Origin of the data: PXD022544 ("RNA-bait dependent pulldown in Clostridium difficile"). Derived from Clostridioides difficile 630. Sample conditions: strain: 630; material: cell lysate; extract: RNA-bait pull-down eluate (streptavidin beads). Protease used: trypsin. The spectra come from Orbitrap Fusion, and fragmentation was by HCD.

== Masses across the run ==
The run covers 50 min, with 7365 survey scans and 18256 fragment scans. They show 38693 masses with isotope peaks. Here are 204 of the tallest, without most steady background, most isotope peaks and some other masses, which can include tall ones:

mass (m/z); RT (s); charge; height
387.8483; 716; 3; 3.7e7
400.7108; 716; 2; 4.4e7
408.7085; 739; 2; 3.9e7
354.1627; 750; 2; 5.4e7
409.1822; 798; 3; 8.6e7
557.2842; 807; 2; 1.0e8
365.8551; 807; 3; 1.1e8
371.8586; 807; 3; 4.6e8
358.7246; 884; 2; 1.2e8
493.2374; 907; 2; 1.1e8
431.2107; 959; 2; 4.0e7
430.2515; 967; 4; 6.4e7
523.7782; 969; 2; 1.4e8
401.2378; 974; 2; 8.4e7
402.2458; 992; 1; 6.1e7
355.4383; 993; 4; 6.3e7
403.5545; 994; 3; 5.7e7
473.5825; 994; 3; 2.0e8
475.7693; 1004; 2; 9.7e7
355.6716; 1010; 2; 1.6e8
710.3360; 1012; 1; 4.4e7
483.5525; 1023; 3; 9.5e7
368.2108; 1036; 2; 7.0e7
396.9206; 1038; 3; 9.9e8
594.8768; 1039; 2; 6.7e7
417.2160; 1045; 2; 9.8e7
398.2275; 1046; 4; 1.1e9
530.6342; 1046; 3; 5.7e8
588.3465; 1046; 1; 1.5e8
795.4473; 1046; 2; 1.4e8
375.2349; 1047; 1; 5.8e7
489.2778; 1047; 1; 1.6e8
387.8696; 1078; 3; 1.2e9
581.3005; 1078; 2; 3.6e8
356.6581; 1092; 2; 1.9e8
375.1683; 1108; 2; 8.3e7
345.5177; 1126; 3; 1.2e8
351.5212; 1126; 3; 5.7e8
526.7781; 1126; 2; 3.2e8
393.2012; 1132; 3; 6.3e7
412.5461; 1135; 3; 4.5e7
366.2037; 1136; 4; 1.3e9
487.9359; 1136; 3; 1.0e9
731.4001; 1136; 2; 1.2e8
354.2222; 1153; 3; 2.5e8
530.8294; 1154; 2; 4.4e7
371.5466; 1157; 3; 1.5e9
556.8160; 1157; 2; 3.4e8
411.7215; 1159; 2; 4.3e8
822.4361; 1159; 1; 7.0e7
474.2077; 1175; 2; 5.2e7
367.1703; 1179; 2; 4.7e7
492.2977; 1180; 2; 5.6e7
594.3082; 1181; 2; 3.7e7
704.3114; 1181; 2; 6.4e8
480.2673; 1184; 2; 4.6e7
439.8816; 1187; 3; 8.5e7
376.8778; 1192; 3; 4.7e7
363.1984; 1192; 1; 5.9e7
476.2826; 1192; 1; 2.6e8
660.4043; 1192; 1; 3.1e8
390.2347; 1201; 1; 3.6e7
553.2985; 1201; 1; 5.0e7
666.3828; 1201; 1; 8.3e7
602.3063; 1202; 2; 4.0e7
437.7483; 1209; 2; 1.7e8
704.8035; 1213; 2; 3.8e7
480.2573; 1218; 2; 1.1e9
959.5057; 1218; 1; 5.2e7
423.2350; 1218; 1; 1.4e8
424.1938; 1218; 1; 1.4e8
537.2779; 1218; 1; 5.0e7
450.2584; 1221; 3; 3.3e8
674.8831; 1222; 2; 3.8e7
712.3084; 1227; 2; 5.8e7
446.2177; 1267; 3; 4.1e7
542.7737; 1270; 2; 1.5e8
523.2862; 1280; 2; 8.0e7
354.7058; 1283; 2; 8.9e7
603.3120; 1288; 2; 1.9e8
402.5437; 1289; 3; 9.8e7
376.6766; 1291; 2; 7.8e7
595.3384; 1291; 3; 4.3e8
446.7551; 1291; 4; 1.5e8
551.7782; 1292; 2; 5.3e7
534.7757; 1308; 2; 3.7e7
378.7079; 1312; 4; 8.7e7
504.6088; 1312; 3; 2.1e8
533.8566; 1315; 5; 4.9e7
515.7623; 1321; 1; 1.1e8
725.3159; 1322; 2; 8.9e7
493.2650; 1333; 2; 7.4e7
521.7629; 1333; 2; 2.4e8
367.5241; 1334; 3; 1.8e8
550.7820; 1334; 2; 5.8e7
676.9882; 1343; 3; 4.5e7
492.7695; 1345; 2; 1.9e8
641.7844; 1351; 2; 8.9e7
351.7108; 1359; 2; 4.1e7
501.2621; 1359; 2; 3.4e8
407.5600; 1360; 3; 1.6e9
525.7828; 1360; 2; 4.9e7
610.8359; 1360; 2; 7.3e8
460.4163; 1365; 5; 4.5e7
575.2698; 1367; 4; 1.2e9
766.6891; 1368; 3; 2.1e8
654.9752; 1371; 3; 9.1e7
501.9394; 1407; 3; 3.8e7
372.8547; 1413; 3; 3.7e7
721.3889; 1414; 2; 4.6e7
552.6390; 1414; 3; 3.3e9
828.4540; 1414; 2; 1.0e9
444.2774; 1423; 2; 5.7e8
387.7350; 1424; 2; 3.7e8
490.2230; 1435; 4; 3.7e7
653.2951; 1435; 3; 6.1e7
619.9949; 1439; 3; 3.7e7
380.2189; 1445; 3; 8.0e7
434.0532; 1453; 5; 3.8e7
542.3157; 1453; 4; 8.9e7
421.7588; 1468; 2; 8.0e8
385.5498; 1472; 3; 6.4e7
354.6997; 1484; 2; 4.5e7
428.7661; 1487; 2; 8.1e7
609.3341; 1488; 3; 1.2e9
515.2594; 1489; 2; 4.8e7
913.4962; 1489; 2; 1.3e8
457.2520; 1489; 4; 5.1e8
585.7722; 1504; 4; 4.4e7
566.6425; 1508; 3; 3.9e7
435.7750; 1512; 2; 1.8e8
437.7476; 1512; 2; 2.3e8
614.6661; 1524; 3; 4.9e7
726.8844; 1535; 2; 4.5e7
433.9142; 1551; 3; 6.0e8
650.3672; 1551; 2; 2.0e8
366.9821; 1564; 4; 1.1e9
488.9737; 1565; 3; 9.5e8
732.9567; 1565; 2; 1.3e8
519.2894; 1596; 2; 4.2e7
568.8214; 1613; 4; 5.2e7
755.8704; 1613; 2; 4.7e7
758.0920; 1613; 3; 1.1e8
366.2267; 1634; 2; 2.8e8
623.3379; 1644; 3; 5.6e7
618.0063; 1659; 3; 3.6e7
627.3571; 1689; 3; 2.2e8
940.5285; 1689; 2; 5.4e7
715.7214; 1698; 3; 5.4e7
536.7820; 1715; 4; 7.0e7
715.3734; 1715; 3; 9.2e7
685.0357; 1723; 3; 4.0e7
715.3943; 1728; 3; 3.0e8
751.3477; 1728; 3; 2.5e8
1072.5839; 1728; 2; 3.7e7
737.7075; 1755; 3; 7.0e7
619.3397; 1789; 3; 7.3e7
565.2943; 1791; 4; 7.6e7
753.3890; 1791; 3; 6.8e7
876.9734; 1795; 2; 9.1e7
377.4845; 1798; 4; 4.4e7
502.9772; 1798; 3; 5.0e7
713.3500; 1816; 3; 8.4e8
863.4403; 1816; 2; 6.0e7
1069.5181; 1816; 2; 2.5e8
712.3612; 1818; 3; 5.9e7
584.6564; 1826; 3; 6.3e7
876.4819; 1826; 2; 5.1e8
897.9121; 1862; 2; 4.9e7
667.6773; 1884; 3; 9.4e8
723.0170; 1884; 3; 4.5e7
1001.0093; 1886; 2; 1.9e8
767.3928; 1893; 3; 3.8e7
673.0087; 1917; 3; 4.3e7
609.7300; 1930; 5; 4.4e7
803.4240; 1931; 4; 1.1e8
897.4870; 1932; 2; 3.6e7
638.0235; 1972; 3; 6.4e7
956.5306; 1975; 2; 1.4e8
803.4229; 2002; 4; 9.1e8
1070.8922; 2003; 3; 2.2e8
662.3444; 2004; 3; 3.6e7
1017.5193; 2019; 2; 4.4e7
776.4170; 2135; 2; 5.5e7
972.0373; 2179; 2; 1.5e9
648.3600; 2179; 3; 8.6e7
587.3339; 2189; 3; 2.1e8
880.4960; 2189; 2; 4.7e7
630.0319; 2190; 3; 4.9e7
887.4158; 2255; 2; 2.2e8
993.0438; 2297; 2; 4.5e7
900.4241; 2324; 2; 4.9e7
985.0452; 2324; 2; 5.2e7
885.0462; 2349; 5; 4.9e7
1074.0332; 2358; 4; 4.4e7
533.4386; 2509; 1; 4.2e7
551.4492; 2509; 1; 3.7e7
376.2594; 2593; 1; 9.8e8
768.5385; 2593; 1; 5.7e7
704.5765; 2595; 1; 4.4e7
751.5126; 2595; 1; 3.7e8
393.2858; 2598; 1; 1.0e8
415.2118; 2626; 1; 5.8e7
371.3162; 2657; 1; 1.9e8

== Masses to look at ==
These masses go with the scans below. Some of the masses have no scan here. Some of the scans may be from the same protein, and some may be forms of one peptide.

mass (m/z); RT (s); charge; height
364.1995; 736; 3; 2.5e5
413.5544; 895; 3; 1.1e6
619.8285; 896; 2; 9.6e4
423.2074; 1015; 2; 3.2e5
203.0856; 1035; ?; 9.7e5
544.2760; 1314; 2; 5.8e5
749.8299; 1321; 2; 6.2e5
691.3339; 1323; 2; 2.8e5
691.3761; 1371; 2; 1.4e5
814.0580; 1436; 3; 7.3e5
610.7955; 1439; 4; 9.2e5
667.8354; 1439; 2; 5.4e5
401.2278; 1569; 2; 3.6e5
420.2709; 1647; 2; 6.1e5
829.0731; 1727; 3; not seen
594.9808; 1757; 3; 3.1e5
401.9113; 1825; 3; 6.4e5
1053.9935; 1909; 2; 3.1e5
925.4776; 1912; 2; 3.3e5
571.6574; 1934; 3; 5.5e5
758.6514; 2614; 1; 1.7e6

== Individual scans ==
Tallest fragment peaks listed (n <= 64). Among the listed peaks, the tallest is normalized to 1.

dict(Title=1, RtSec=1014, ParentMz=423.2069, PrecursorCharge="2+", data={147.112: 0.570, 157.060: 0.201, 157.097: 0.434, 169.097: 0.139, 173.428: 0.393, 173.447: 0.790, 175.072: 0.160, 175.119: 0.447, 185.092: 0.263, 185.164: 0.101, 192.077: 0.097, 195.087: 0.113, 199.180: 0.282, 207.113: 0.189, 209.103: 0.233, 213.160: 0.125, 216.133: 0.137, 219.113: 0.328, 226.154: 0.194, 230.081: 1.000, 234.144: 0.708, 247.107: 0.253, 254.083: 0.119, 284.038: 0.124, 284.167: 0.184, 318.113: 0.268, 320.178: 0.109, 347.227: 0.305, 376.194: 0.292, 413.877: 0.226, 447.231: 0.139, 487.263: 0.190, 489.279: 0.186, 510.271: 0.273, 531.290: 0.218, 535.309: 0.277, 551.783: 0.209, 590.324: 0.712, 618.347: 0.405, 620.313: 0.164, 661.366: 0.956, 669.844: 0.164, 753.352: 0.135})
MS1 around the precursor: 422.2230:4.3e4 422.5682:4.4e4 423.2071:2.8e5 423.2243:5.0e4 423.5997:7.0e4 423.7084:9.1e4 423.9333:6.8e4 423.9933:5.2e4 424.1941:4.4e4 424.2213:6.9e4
Match: none found

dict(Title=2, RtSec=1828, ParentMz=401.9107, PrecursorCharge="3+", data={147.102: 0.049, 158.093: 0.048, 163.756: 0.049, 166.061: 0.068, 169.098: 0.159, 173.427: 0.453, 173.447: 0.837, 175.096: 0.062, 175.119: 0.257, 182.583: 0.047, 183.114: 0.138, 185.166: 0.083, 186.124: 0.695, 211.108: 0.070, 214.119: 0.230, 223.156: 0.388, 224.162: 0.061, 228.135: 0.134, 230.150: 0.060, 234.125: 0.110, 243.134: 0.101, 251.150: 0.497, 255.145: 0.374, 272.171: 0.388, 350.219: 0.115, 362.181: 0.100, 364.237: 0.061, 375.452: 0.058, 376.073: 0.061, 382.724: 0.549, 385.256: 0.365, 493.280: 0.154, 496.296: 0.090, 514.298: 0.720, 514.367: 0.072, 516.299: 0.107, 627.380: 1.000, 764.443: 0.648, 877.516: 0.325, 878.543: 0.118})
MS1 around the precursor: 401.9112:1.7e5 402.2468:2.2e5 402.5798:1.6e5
Match: INVLHIEIPR
Certainty: 99%
Source protein: Transcriptional regulator, sigma-54-dependent (CD630_28630, Q183V1)
Annotation: 627.380 [y5] | 514.298 [y4] | 186.124 [int NV-CO] | 764.443 [y6] | 382.724 [y6++] | 251.150 [int LH] | 223.156 [int LH-CO] | 272.171 [y2] | 255.145 [y2-NH3] | 385.256 [y3] | 877.516 [y7] | 175.119 [y1] | 214.119 [int NV] | 493.280 [int LHIE] | 228.135 [b2] | 350.219 [int VLH] | 243.134 [int IE] | 496.296 [y4-H2O] | 211.108 [b2-NH3] | 224.162 [int LH-CO M+1] | 158.093 [y1-NH3]

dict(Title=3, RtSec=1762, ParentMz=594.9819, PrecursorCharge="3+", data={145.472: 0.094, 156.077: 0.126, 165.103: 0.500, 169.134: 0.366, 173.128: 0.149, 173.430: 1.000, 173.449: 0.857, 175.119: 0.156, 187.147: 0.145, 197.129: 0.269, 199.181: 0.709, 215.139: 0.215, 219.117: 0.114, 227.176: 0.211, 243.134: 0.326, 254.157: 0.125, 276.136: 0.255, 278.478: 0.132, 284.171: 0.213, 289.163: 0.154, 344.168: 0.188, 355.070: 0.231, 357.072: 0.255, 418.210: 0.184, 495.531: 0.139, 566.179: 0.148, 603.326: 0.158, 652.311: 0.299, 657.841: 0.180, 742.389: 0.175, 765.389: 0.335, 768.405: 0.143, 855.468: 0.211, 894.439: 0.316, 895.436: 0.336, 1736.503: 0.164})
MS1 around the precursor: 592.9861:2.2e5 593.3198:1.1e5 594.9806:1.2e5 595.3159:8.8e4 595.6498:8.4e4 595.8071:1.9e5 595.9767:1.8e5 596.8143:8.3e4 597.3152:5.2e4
Match: ILLEEYKELAYENR
Certainty: 99%
Source protein: Iron hydrogenase (hydA, Q180F8)
Annotation: 199.181 [a2] | 895.436 [y7 M+1] | 765.389 [y6] | 894.439 [y7] | 652.311 [y5] | 227.176 [b2] | 418.210 [y3] | 175.119 [y1] | 289.163 [y2]

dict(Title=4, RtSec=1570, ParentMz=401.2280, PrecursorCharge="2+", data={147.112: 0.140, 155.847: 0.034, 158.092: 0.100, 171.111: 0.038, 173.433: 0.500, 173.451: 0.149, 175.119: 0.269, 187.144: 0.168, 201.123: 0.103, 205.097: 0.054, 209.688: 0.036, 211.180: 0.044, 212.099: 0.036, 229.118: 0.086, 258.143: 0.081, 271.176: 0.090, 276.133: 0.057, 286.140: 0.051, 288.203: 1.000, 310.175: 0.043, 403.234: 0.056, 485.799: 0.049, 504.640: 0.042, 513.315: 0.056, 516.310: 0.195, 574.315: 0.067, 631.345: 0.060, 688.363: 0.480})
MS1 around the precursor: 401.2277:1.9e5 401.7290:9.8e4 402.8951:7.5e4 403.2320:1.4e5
Match: IGDLDLR
Certainty: 99%
Source protein: Iron hydrogenase (hydA, Q180F8)
Annotation: 288.203 [y2] | 688.363 [y6] | 175.119 [y1] | 516.310 [y4] | 201.123 [int DL-CO] | 158.092 [y1-NH3] | 271.176 [y2-NH3] | 229.118 [int DL] | 258.143 [a3] | 631.345 [y5] | 403.234 [y3] | 286.140 [b3] | 171.111 [b2]

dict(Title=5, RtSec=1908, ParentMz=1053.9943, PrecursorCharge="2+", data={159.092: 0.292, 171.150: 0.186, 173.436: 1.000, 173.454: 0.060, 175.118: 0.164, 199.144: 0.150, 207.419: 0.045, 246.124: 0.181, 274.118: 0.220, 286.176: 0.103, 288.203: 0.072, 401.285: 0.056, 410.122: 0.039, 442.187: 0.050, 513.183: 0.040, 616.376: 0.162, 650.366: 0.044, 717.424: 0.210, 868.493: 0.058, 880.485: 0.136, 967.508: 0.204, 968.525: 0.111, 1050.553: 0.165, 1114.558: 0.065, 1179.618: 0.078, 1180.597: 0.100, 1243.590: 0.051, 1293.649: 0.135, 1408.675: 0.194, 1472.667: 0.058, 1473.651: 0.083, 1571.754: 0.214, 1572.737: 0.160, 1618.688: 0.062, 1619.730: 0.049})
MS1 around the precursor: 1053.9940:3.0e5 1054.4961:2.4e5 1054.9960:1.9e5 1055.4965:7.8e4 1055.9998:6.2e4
Match: VVSWYDNEM[Oxidation]SYTSQLIR
Certainty: 99%
Source protein: Glyceraldehyde-3-phosphate dehydrogenase (gapA, Q181T9)
Annotation: 159.092 [immonium W] | 717.424 [y6] | 967.508 [y8] | 1408.675 [y12-CH4SO] | 171.150 [a2] | 1050.553 [y9-CH4SO] | 175.118 [y1] | 616.376 [y5] | 199.144 [b2] | 880.485 [y7] | 286.176 [b3] | 288.203 [y2] | 1114.558 [y9] | 1618.688 [y13-NH3] | 1472.667 [y12] | 401.285 [y3] | 1243.590 [y10]

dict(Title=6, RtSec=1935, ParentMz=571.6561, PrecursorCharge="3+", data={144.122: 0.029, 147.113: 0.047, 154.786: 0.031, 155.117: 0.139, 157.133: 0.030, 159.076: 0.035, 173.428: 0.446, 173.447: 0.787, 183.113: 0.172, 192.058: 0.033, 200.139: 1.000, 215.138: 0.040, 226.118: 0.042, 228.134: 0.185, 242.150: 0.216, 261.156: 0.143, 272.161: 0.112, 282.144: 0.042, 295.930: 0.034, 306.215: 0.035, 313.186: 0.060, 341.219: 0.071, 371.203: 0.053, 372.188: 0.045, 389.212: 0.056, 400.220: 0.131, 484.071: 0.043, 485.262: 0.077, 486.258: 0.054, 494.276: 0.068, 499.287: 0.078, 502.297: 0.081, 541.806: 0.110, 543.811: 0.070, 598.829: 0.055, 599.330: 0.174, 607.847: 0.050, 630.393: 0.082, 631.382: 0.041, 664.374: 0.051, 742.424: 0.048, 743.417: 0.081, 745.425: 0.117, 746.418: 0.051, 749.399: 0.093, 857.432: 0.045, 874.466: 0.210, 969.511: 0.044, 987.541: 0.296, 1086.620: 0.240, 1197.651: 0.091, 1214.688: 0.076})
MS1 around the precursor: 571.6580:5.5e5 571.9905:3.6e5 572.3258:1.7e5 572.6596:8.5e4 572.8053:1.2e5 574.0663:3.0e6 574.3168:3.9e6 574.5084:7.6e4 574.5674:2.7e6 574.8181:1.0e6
Match: NISAIQVLEDKIQNK
Certainty: 99%
Source protein: Transcriptional regulator, sigma-54-dependent (CD630_28630, Q183V1)
Annotation: 200.139 [a2] | 987.541 [y8] | 1086.620 [y9] | 242.150 [int IQ] | 874.466 [y7] | 228.134 [b2] | 599.330 [y10-NH3++] | 261.156 [y2] | 400.220 [int SAIQ] | 745.425 [y6] | 272.161 [int ISA] | 1197.651 [y10-NH3] | 630.393 [y5] | 743.417 [y13++] | 502.297 [y4] | 499.287 [b5] | 1214.688 [y10] | 341.219 [int IQV] | 543.811 [y9++] | 494.276 [y8++] | 313.186 [int AIQ] | 389.212 [y3] | 598.829 [y10-H2O++] | 486.258 [int LEDK] | 371.203 [y3-H2O] | 664.374 [y11++] | 607.847 [y10++] | 147.113 [y1] | 372.188 [y3-NH3] | 857.432 [y7-NH3] | 159.076 [int SA]

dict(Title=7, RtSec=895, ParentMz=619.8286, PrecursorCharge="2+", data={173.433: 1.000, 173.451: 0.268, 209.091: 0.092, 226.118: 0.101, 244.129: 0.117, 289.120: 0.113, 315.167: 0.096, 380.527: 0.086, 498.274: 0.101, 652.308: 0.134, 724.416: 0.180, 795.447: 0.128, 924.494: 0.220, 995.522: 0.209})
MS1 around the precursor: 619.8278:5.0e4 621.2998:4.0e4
Match: DKAEAHIQAGAK
Certainty: 90%
Source protein: Glyceraldehyde-3-phosphate dehydrogenase (gapA, Q181T9)
Annotation: 924.494 [y9] | 995.522 [y10] | 724.416 [y7] | 652.308 [b6] | 795.447 [y8] | 244.129 [b2] | 226.118 [b2-H2O] | 498.274 [y10++] | 315.167 [b3]

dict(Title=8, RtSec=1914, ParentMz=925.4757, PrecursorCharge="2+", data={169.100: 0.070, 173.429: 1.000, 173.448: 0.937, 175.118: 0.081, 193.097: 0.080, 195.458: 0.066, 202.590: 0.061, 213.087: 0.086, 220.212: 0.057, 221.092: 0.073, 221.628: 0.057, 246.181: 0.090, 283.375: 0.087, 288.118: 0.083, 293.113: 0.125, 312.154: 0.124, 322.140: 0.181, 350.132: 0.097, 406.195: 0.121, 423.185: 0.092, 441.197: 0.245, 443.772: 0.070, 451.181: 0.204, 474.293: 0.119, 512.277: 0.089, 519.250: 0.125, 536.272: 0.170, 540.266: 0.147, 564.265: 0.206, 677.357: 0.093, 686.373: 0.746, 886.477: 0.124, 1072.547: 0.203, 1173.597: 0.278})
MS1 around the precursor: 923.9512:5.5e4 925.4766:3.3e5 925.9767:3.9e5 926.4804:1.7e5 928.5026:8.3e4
Match: TGYELITGESIPDVEVK
Certainty: 99%
Source protein: Iron hydrogenase (hydA, Q180F8)
Annotation: 686.373 [y6] | 1173.597 [y11] | 441.197 [int PDVE] | 564.265 [b5] | 451.181 [b4] | 1072.547 [y10] | 322.140 [b3] | 536.272 [a5] | 540.266 [int PDVEV] | 312.154 [int PDV] | 886.477 [y8] | 406.195 [int YEL] | 474.293 [y4] | 350.132 [int GYE] | 677.357 [b6] | 423.185 [a4] | 246.181 [y2] | 288.118 [int TGE]

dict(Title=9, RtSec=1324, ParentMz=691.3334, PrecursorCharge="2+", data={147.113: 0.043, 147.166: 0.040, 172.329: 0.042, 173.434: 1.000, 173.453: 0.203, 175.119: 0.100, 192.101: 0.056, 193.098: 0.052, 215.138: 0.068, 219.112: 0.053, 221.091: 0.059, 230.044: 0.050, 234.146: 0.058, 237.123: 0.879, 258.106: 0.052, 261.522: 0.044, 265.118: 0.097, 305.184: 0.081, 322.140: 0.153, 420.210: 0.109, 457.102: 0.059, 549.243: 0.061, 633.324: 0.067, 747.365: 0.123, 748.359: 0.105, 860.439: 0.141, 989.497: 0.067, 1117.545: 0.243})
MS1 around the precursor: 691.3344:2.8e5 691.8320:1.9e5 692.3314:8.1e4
Match: TYGAEINNVDASK
Certainty: 99%
Source protein: Iron hydrogenase (hydA, Q180F8)
Annotation: 237.123 [a2] | 1117.545 [y11] | 322.140 [b3] | 860.439 [y8] | 747.365 [y7] | 420.210 [y4] | 265.118 [b2] | 305.184 [y3] | 633.324 [y6] | 989.497 [y9] | 221.091 [int YG] | 234.146 [y2] | 193.098 [int YG-CO] | 147.113 [y1]

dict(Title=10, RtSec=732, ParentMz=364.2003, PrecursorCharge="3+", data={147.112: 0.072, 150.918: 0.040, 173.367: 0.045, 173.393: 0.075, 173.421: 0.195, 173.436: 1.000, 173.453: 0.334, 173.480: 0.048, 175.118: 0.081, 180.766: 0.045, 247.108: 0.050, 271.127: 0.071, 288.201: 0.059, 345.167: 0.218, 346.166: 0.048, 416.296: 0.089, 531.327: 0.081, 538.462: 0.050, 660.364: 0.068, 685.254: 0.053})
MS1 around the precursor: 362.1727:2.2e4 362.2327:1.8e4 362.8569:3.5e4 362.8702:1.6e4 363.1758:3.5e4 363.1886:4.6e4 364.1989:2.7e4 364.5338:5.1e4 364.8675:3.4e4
Match: SQSKEDKIR
Certainty: 90%
Source protein: 4-hydroxyphenylacetate decarboxylase glycyl radical subunit (hpdB, Q18CP5)
Annotation: 416.296 [y3] | 175.118 [y1] | 531.327 [y4] | 660.364 [y5] | 288.201 [y2]

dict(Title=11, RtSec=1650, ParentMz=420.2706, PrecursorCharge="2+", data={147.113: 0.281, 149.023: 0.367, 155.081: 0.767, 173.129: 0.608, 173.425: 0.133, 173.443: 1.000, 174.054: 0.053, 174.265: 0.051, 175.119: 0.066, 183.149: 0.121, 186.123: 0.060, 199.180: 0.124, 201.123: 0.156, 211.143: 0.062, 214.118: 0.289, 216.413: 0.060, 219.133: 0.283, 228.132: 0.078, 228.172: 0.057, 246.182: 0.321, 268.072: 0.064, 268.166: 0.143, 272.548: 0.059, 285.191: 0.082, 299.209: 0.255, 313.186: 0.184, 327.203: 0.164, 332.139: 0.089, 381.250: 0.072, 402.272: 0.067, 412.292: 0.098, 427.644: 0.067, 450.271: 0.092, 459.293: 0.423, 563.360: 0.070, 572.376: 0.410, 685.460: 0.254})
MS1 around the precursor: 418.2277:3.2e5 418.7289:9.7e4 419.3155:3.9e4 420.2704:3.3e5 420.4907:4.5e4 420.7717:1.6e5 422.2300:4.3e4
Match: GPLLGGVVK
Certainty: 99%
Source protein: Iron-sulfur cluster carrier protein (CD630_17300, Q186T9)
Annotation: 155.081 [b2] | 459.293 [y5] | 572.376 [y6] | 246.182 [y2] | 214.118 [int GGV] | 147.113 [y1] | 685.460 [y7] | 313.186 [int GGVV] | 327.203 [int LGGV] | 268.166 [b3] | 228.132 [int LGG] | 381.250 [b4] | 402.272 [y4] | 228.172 [y2-H2O]

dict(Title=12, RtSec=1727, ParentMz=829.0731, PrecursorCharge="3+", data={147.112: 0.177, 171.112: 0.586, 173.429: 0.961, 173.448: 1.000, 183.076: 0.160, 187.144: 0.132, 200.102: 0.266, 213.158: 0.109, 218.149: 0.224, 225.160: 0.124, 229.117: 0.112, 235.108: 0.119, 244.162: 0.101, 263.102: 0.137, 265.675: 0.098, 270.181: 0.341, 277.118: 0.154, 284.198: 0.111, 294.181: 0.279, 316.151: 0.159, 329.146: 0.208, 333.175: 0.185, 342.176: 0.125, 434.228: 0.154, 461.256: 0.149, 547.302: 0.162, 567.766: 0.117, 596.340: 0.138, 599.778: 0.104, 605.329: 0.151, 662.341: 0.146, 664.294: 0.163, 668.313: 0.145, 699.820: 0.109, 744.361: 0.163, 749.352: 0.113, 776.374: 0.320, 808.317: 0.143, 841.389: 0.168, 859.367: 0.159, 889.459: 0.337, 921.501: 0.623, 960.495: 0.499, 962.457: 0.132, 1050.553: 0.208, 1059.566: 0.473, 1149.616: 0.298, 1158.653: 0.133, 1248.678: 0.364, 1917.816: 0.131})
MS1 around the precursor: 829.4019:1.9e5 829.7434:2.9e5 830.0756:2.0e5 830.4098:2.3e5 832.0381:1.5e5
Match: KM[Oxidation]M[Oxidation]EQQDKFEVVAINDLTDAK
Certainty: 99%
Source protein: Glyceraldehyde-3-phosphate dehydrogenase (gapA, Q181T9)
Annotation: 960.495 [y9] | 1059.566 [y10] | 270.181 [int VVA] | 889.459 [y8] | 776.374 [y7] | 218.149 [y2] | 333.175 [y3] | 147.112 [y1] | 547.302 [y5] | 316.151 [y3-NH3] | 434.228 [y4] | 662.341 [y6] | 284.198 [int VAI]

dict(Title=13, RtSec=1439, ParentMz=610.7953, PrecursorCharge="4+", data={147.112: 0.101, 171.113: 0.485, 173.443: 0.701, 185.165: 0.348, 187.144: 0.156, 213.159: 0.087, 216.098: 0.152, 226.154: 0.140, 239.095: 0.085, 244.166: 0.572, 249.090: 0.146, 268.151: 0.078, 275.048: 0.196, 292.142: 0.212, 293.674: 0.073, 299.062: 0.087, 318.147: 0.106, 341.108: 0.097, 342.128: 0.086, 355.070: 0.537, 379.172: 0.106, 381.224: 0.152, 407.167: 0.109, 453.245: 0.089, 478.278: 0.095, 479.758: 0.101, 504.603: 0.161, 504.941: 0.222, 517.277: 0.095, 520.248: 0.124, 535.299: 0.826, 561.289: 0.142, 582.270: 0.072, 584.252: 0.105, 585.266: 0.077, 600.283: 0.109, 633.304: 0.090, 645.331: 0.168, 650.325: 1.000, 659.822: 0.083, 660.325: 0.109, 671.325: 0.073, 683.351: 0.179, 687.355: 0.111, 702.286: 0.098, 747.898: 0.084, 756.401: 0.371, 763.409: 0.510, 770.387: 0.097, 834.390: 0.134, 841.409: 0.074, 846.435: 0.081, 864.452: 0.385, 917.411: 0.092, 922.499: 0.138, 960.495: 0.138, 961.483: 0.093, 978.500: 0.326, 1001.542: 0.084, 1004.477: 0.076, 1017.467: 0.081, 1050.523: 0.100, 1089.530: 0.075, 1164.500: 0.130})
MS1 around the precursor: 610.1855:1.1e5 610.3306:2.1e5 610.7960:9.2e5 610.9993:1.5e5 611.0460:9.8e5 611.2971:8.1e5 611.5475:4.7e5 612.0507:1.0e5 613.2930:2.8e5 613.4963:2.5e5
Match: GLM[Oxidation]TTIHAYTNDQNTLDGPHPK
Certainty: 99%
Source protein: Glyceraldehyde-3-phosphate dehydrogenase (gapA, Q181T9)
Annotation: 650.325 [y6] | 535.299 [y5] | 244.166 [y2] | 763.409 [y7] | 171.113 [b2] | 864.452 [y8] | 978.500 [y9] | 292.142 [int GPH] | 381.224 [y3] | 216.098 [int TN] | 249.090 [int M[Oxidation]T] | 226.154 [y2-H2O] | 960.495 [y9-H2O] | 520.248 [b5] | 407.167 [int DGPH] | 318.147 [b3] | 147.112 [y1] | 770.387 [b7] | 478.278 [y4] | 961.483 [y9-NH3] | 633.304 [y6-NH3] | 453.245 [int TTIH] | 846.435 [y8-H2O] | 268.151 [y5++] | 1004.477 [b9] | 1089.530 [y10-NH3]

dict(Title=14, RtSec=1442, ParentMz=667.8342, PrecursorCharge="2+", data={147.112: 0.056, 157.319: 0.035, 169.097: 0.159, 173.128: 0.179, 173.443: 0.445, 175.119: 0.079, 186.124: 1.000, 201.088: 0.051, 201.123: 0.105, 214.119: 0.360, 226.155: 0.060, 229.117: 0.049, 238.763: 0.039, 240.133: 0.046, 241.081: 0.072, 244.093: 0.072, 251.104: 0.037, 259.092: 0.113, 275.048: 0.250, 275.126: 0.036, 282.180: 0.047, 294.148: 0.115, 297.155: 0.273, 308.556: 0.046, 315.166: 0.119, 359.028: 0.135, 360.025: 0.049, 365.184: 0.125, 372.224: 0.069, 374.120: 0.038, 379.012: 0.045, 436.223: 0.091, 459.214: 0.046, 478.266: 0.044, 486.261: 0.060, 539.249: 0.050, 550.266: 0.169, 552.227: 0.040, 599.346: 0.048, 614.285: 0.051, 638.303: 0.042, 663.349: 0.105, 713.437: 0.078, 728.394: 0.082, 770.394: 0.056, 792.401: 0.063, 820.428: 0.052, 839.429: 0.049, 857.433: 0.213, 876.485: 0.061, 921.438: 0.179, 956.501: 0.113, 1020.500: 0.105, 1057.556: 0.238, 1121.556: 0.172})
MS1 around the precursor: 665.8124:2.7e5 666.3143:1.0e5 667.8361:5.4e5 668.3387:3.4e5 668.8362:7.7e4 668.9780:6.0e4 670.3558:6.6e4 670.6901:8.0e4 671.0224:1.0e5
Match: NVTVEEINAAM[Oxidation]K
Certainty: 99%
Source protein: Glyceraldehyde-3-phosphate dehydrogenase (gapA, Q181T9)
Annotation: 186.124 [a2] | 214.119 [b2] | 297.155 [b3-H2O] | 1057.556 [y10-CH4SO] | 857.433 [y8-CH4SO] | 921.438 [y8] | 173.128 [int VT-CO] | 1121.556 [y10] | 550.266 [y5] | 365.184 [y3] | 315.166 [b3] | 294.148 [y2] | 259.092 [int EE] | 956.501 [y9-CH4SO] | 1020.500 [y9] | 201.123 [int VT] | 663.349 [y6] | 436.223 [y4] | 728.394 [y7-CH4SO] | 241.081 [int EE-H2O] | 372.224 [y4-CH4SO] | 792.401 [y7] | 147.112 [y1] | 229.117 [int VE]

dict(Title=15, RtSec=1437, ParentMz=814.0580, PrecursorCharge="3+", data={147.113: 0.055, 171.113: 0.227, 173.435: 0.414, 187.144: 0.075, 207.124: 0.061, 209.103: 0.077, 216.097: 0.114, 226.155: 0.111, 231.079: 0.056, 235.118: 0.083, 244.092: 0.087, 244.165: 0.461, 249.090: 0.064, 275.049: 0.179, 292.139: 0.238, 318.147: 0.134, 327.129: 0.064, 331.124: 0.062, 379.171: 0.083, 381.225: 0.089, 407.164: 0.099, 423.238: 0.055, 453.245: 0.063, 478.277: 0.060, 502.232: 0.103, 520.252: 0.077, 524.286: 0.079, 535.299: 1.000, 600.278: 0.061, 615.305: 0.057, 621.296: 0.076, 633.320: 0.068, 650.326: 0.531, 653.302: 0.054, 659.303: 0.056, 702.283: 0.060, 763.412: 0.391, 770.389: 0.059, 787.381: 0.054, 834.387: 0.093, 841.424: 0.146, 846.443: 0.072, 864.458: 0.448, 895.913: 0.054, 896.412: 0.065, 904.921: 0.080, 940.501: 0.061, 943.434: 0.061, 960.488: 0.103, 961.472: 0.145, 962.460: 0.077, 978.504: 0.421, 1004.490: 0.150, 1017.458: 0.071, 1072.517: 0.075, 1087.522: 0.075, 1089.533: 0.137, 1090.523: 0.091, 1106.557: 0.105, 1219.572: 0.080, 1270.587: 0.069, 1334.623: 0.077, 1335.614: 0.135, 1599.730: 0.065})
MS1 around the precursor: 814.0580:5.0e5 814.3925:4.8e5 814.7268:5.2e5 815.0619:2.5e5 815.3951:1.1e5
The same neutral mass as scan 13, at another charge and at about the same time. The peaks in common include scan 13's y2, y3, y4, y5, y6, y7, y8 and y9.
Match: GLM[Oxidation]TTIHAYTNDQNTLDGPHPK
Certainty: 99%
Source protein: Glyceraldehyde-3-phosphate dehydrogenase (gapA, Q181T9)
Annotation: 535.299 [y5] | 650.326 [y6] | 244.165 [y2] | 864.458 [y8] | 978.504 [y9] | 763.412 [y7] | 292.139 [int GPH] | 171.113 [b2] | 1004.490 [b9] | 841.424 [b8] | 961.472 [y9-NH3] | 1089.533 [y10-NH3] | 1335.614 [y12] | 318.147 [b3] | 216.097 [int TN] | 226.155 [y2-H2O] | 1106.557 [y10] | 502.232 [b5-H2O] | 960.488 [y9-H2O] | 407.164 [int DGPH] | 381.225 [y3] | 244.092 [int DQ] | 235.118 [int PH] | 1219.572 [b11] | 209.103 [int HA] | 1334.623 [b12] | 520.252 [b5] | 1087.522 [b10-H2O] | 846.443 [y8-H2O] | 633.320 [b6] | 896.412 [b16++ M+1] | 1599.730 [y14] | 249.090 [int M[Oxidation]T] | 453.245 [int TTIH] | 331.124 [int TND] | 207.124 [int PH-CO] | 478.277 [y4] | 770.389 [b7] | 231.079 [int M[Oxidation]T-H2O] | 423.238 [int TIHA] | 147.113 [y1] | 895.913 [b16++]

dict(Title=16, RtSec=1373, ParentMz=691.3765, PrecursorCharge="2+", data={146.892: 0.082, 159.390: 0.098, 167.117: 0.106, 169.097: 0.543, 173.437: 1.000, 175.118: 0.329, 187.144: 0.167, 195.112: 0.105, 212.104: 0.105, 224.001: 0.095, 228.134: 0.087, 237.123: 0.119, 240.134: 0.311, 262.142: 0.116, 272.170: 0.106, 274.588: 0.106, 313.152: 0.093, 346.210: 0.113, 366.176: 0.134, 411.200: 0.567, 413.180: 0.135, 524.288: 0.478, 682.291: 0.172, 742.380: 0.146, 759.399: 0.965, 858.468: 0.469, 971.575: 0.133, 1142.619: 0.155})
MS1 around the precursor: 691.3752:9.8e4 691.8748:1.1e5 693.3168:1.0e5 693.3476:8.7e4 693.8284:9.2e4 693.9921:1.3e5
Match: [Delta:H(2)C(2)]-AAAGNIVPNTTGAAK
Certainty: 40%
Source protein: Glyceraldehyde-3-phosphate dehydrogenase (gapA, Q181T9), if the peptide is right
Annotation: 759.399 [y8] | 411.200 [b5] | 169.097 [b2] | 524.288 [b6] | 858.468 [y9] | 240.134 [b3] | 1142.619 [y12] | 742.380 [y8-NH3] | 346.210 [y4] | 212.104 [int PN] | 313.152 [int PNT] | 228.134 [int NI]

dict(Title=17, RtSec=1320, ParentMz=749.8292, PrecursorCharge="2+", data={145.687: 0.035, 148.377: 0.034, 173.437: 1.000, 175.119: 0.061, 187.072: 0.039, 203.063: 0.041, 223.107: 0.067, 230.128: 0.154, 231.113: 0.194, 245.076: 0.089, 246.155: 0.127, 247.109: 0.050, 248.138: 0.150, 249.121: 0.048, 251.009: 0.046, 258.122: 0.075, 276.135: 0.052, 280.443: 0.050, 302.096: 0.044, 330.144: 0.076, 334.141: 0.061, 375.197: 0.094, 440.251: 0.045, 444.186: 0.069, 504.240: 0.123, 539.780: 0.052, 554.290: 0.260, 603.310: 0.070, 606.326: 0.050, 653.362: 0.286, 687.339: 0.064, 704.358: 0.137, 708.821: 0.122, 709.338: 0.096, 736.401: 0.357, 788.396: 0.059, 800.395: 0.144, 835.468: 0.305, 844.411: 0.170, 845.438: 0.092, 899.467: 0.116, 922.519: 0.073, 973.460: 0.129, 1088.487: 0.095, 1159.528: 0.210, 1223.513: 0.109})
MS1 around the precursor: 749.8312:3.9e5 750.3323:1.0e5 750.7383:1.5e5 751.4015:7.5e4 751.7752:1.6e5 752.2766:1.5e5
Match: QFADEGM[Oxidation]TVEEAR
Certainty: 99%
Source protein: 4-hydroxyphenylacetate decarboxylase glycyl radical subunit (hpdB, Q18CP5)
Annotation: 844.411 [y8-CH4SO] | 248.138 [a2] | 704.358 [y6] | 973.460 [y9-CH4SO] | 246.155 [y2] | 504.240 [y4] | 1223.513 [y11] | 1088.487 [y10-CH4SO] | 375.197 [y3] | 330.144 [b3-NH3] | 258.122 [b2-H2O] | 603.310 [y5] | 444.186 [b4-H2O] | 687.339 [y6-NH3] | 175.119 [y1] | 334.141 [int FAD] | 276.135 [b2] | 302.096 [int DEG]

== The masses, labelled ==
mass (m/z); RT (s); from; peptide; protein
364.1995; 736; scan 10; SQSKEDKIR; hpdB
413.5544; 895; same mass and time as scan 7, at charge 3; DKAEAHIQAGAK; gapA
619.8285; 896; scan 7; DKAEAHIQAGAK; gapA
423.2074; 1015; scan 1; unknown; -
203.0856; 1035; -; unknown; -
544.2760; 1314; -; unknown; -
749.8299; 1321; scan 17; QFADEGM[Oxidation]TVEEAR; hpdB
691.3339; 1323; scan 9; TYGAEINNVDASK; hydA
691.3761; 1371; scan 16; [Delta:H(2)C(2)]-AAAGNIVPNTTGAAK (only a guess); gapA, if the peptide is right
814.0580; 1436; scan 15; GLM[Oxidation]TTIHAYTNDQNTLDGPHPK; gapA
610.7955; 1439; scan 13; GLM[Oxidation]TTIHAYTNDQNTLDGPHPK; gapA
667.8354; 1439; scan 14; NVTVEEINAAM[Oxidation]K; gapA
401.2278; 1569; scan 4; IGDLDLR; hydA
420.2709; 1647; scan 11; GPLLGGVVK; Iron-sulfur cluster carrier protein (Q186T9)
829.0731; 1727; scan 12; KM[Oxidation]M[Oxidation]EQQDKFEVVAINDLTDAK; gapA
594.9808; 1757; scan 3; ILLEEYKELAYENR; hydA
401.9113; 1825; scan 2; INVLHIEIPR; Transcriptional regulator, sigma-54-dependent (Q183V1)
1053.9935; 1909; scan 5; VVSWYDNEM[Oxidation]SYTSQLIR; gapA
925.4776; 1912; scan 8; TGYELITGESIPDVEVK; hydA
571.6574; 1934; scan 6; NISAIQVLEDKIQNK; Transcriptional regulator, sigma-54-dependent (Q183V1)
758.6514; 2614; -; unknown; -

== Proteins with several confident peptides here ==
- Scans 2 and 6: 2 peptides of Transcriptional regulator, sigma-54-dependent (CD630_28630, Q183V1). These scans cover residues 303-317 and 494-503 of its 681 residues.
- Scans 3, 4, 8 and 9: 4 peptides of Iron hydrogenase (hydA, Q180F8). These scans cover residues 216-228, 312-328, 343-349 and 394-407 of its 461 residues.
- Scans 5, 7, 12, 13, 14 and 15: 5 peptides of Glyceraldehyde-3-phosphate dehydrogenase (gapA, Q181T9). These scans cover residues 19-39, 104-115, 172-193, 252-263 and 309-325 of its 335 residues. Scan 16 may belong here too.
- Scans 10 and 17: 2 peptides of 4-hydroxyphenylacetate decarboxylase glycyl radical subunit (hpdB, Q18CP5). These scans cover residues 2-10 and 488-500 of its 902 residues.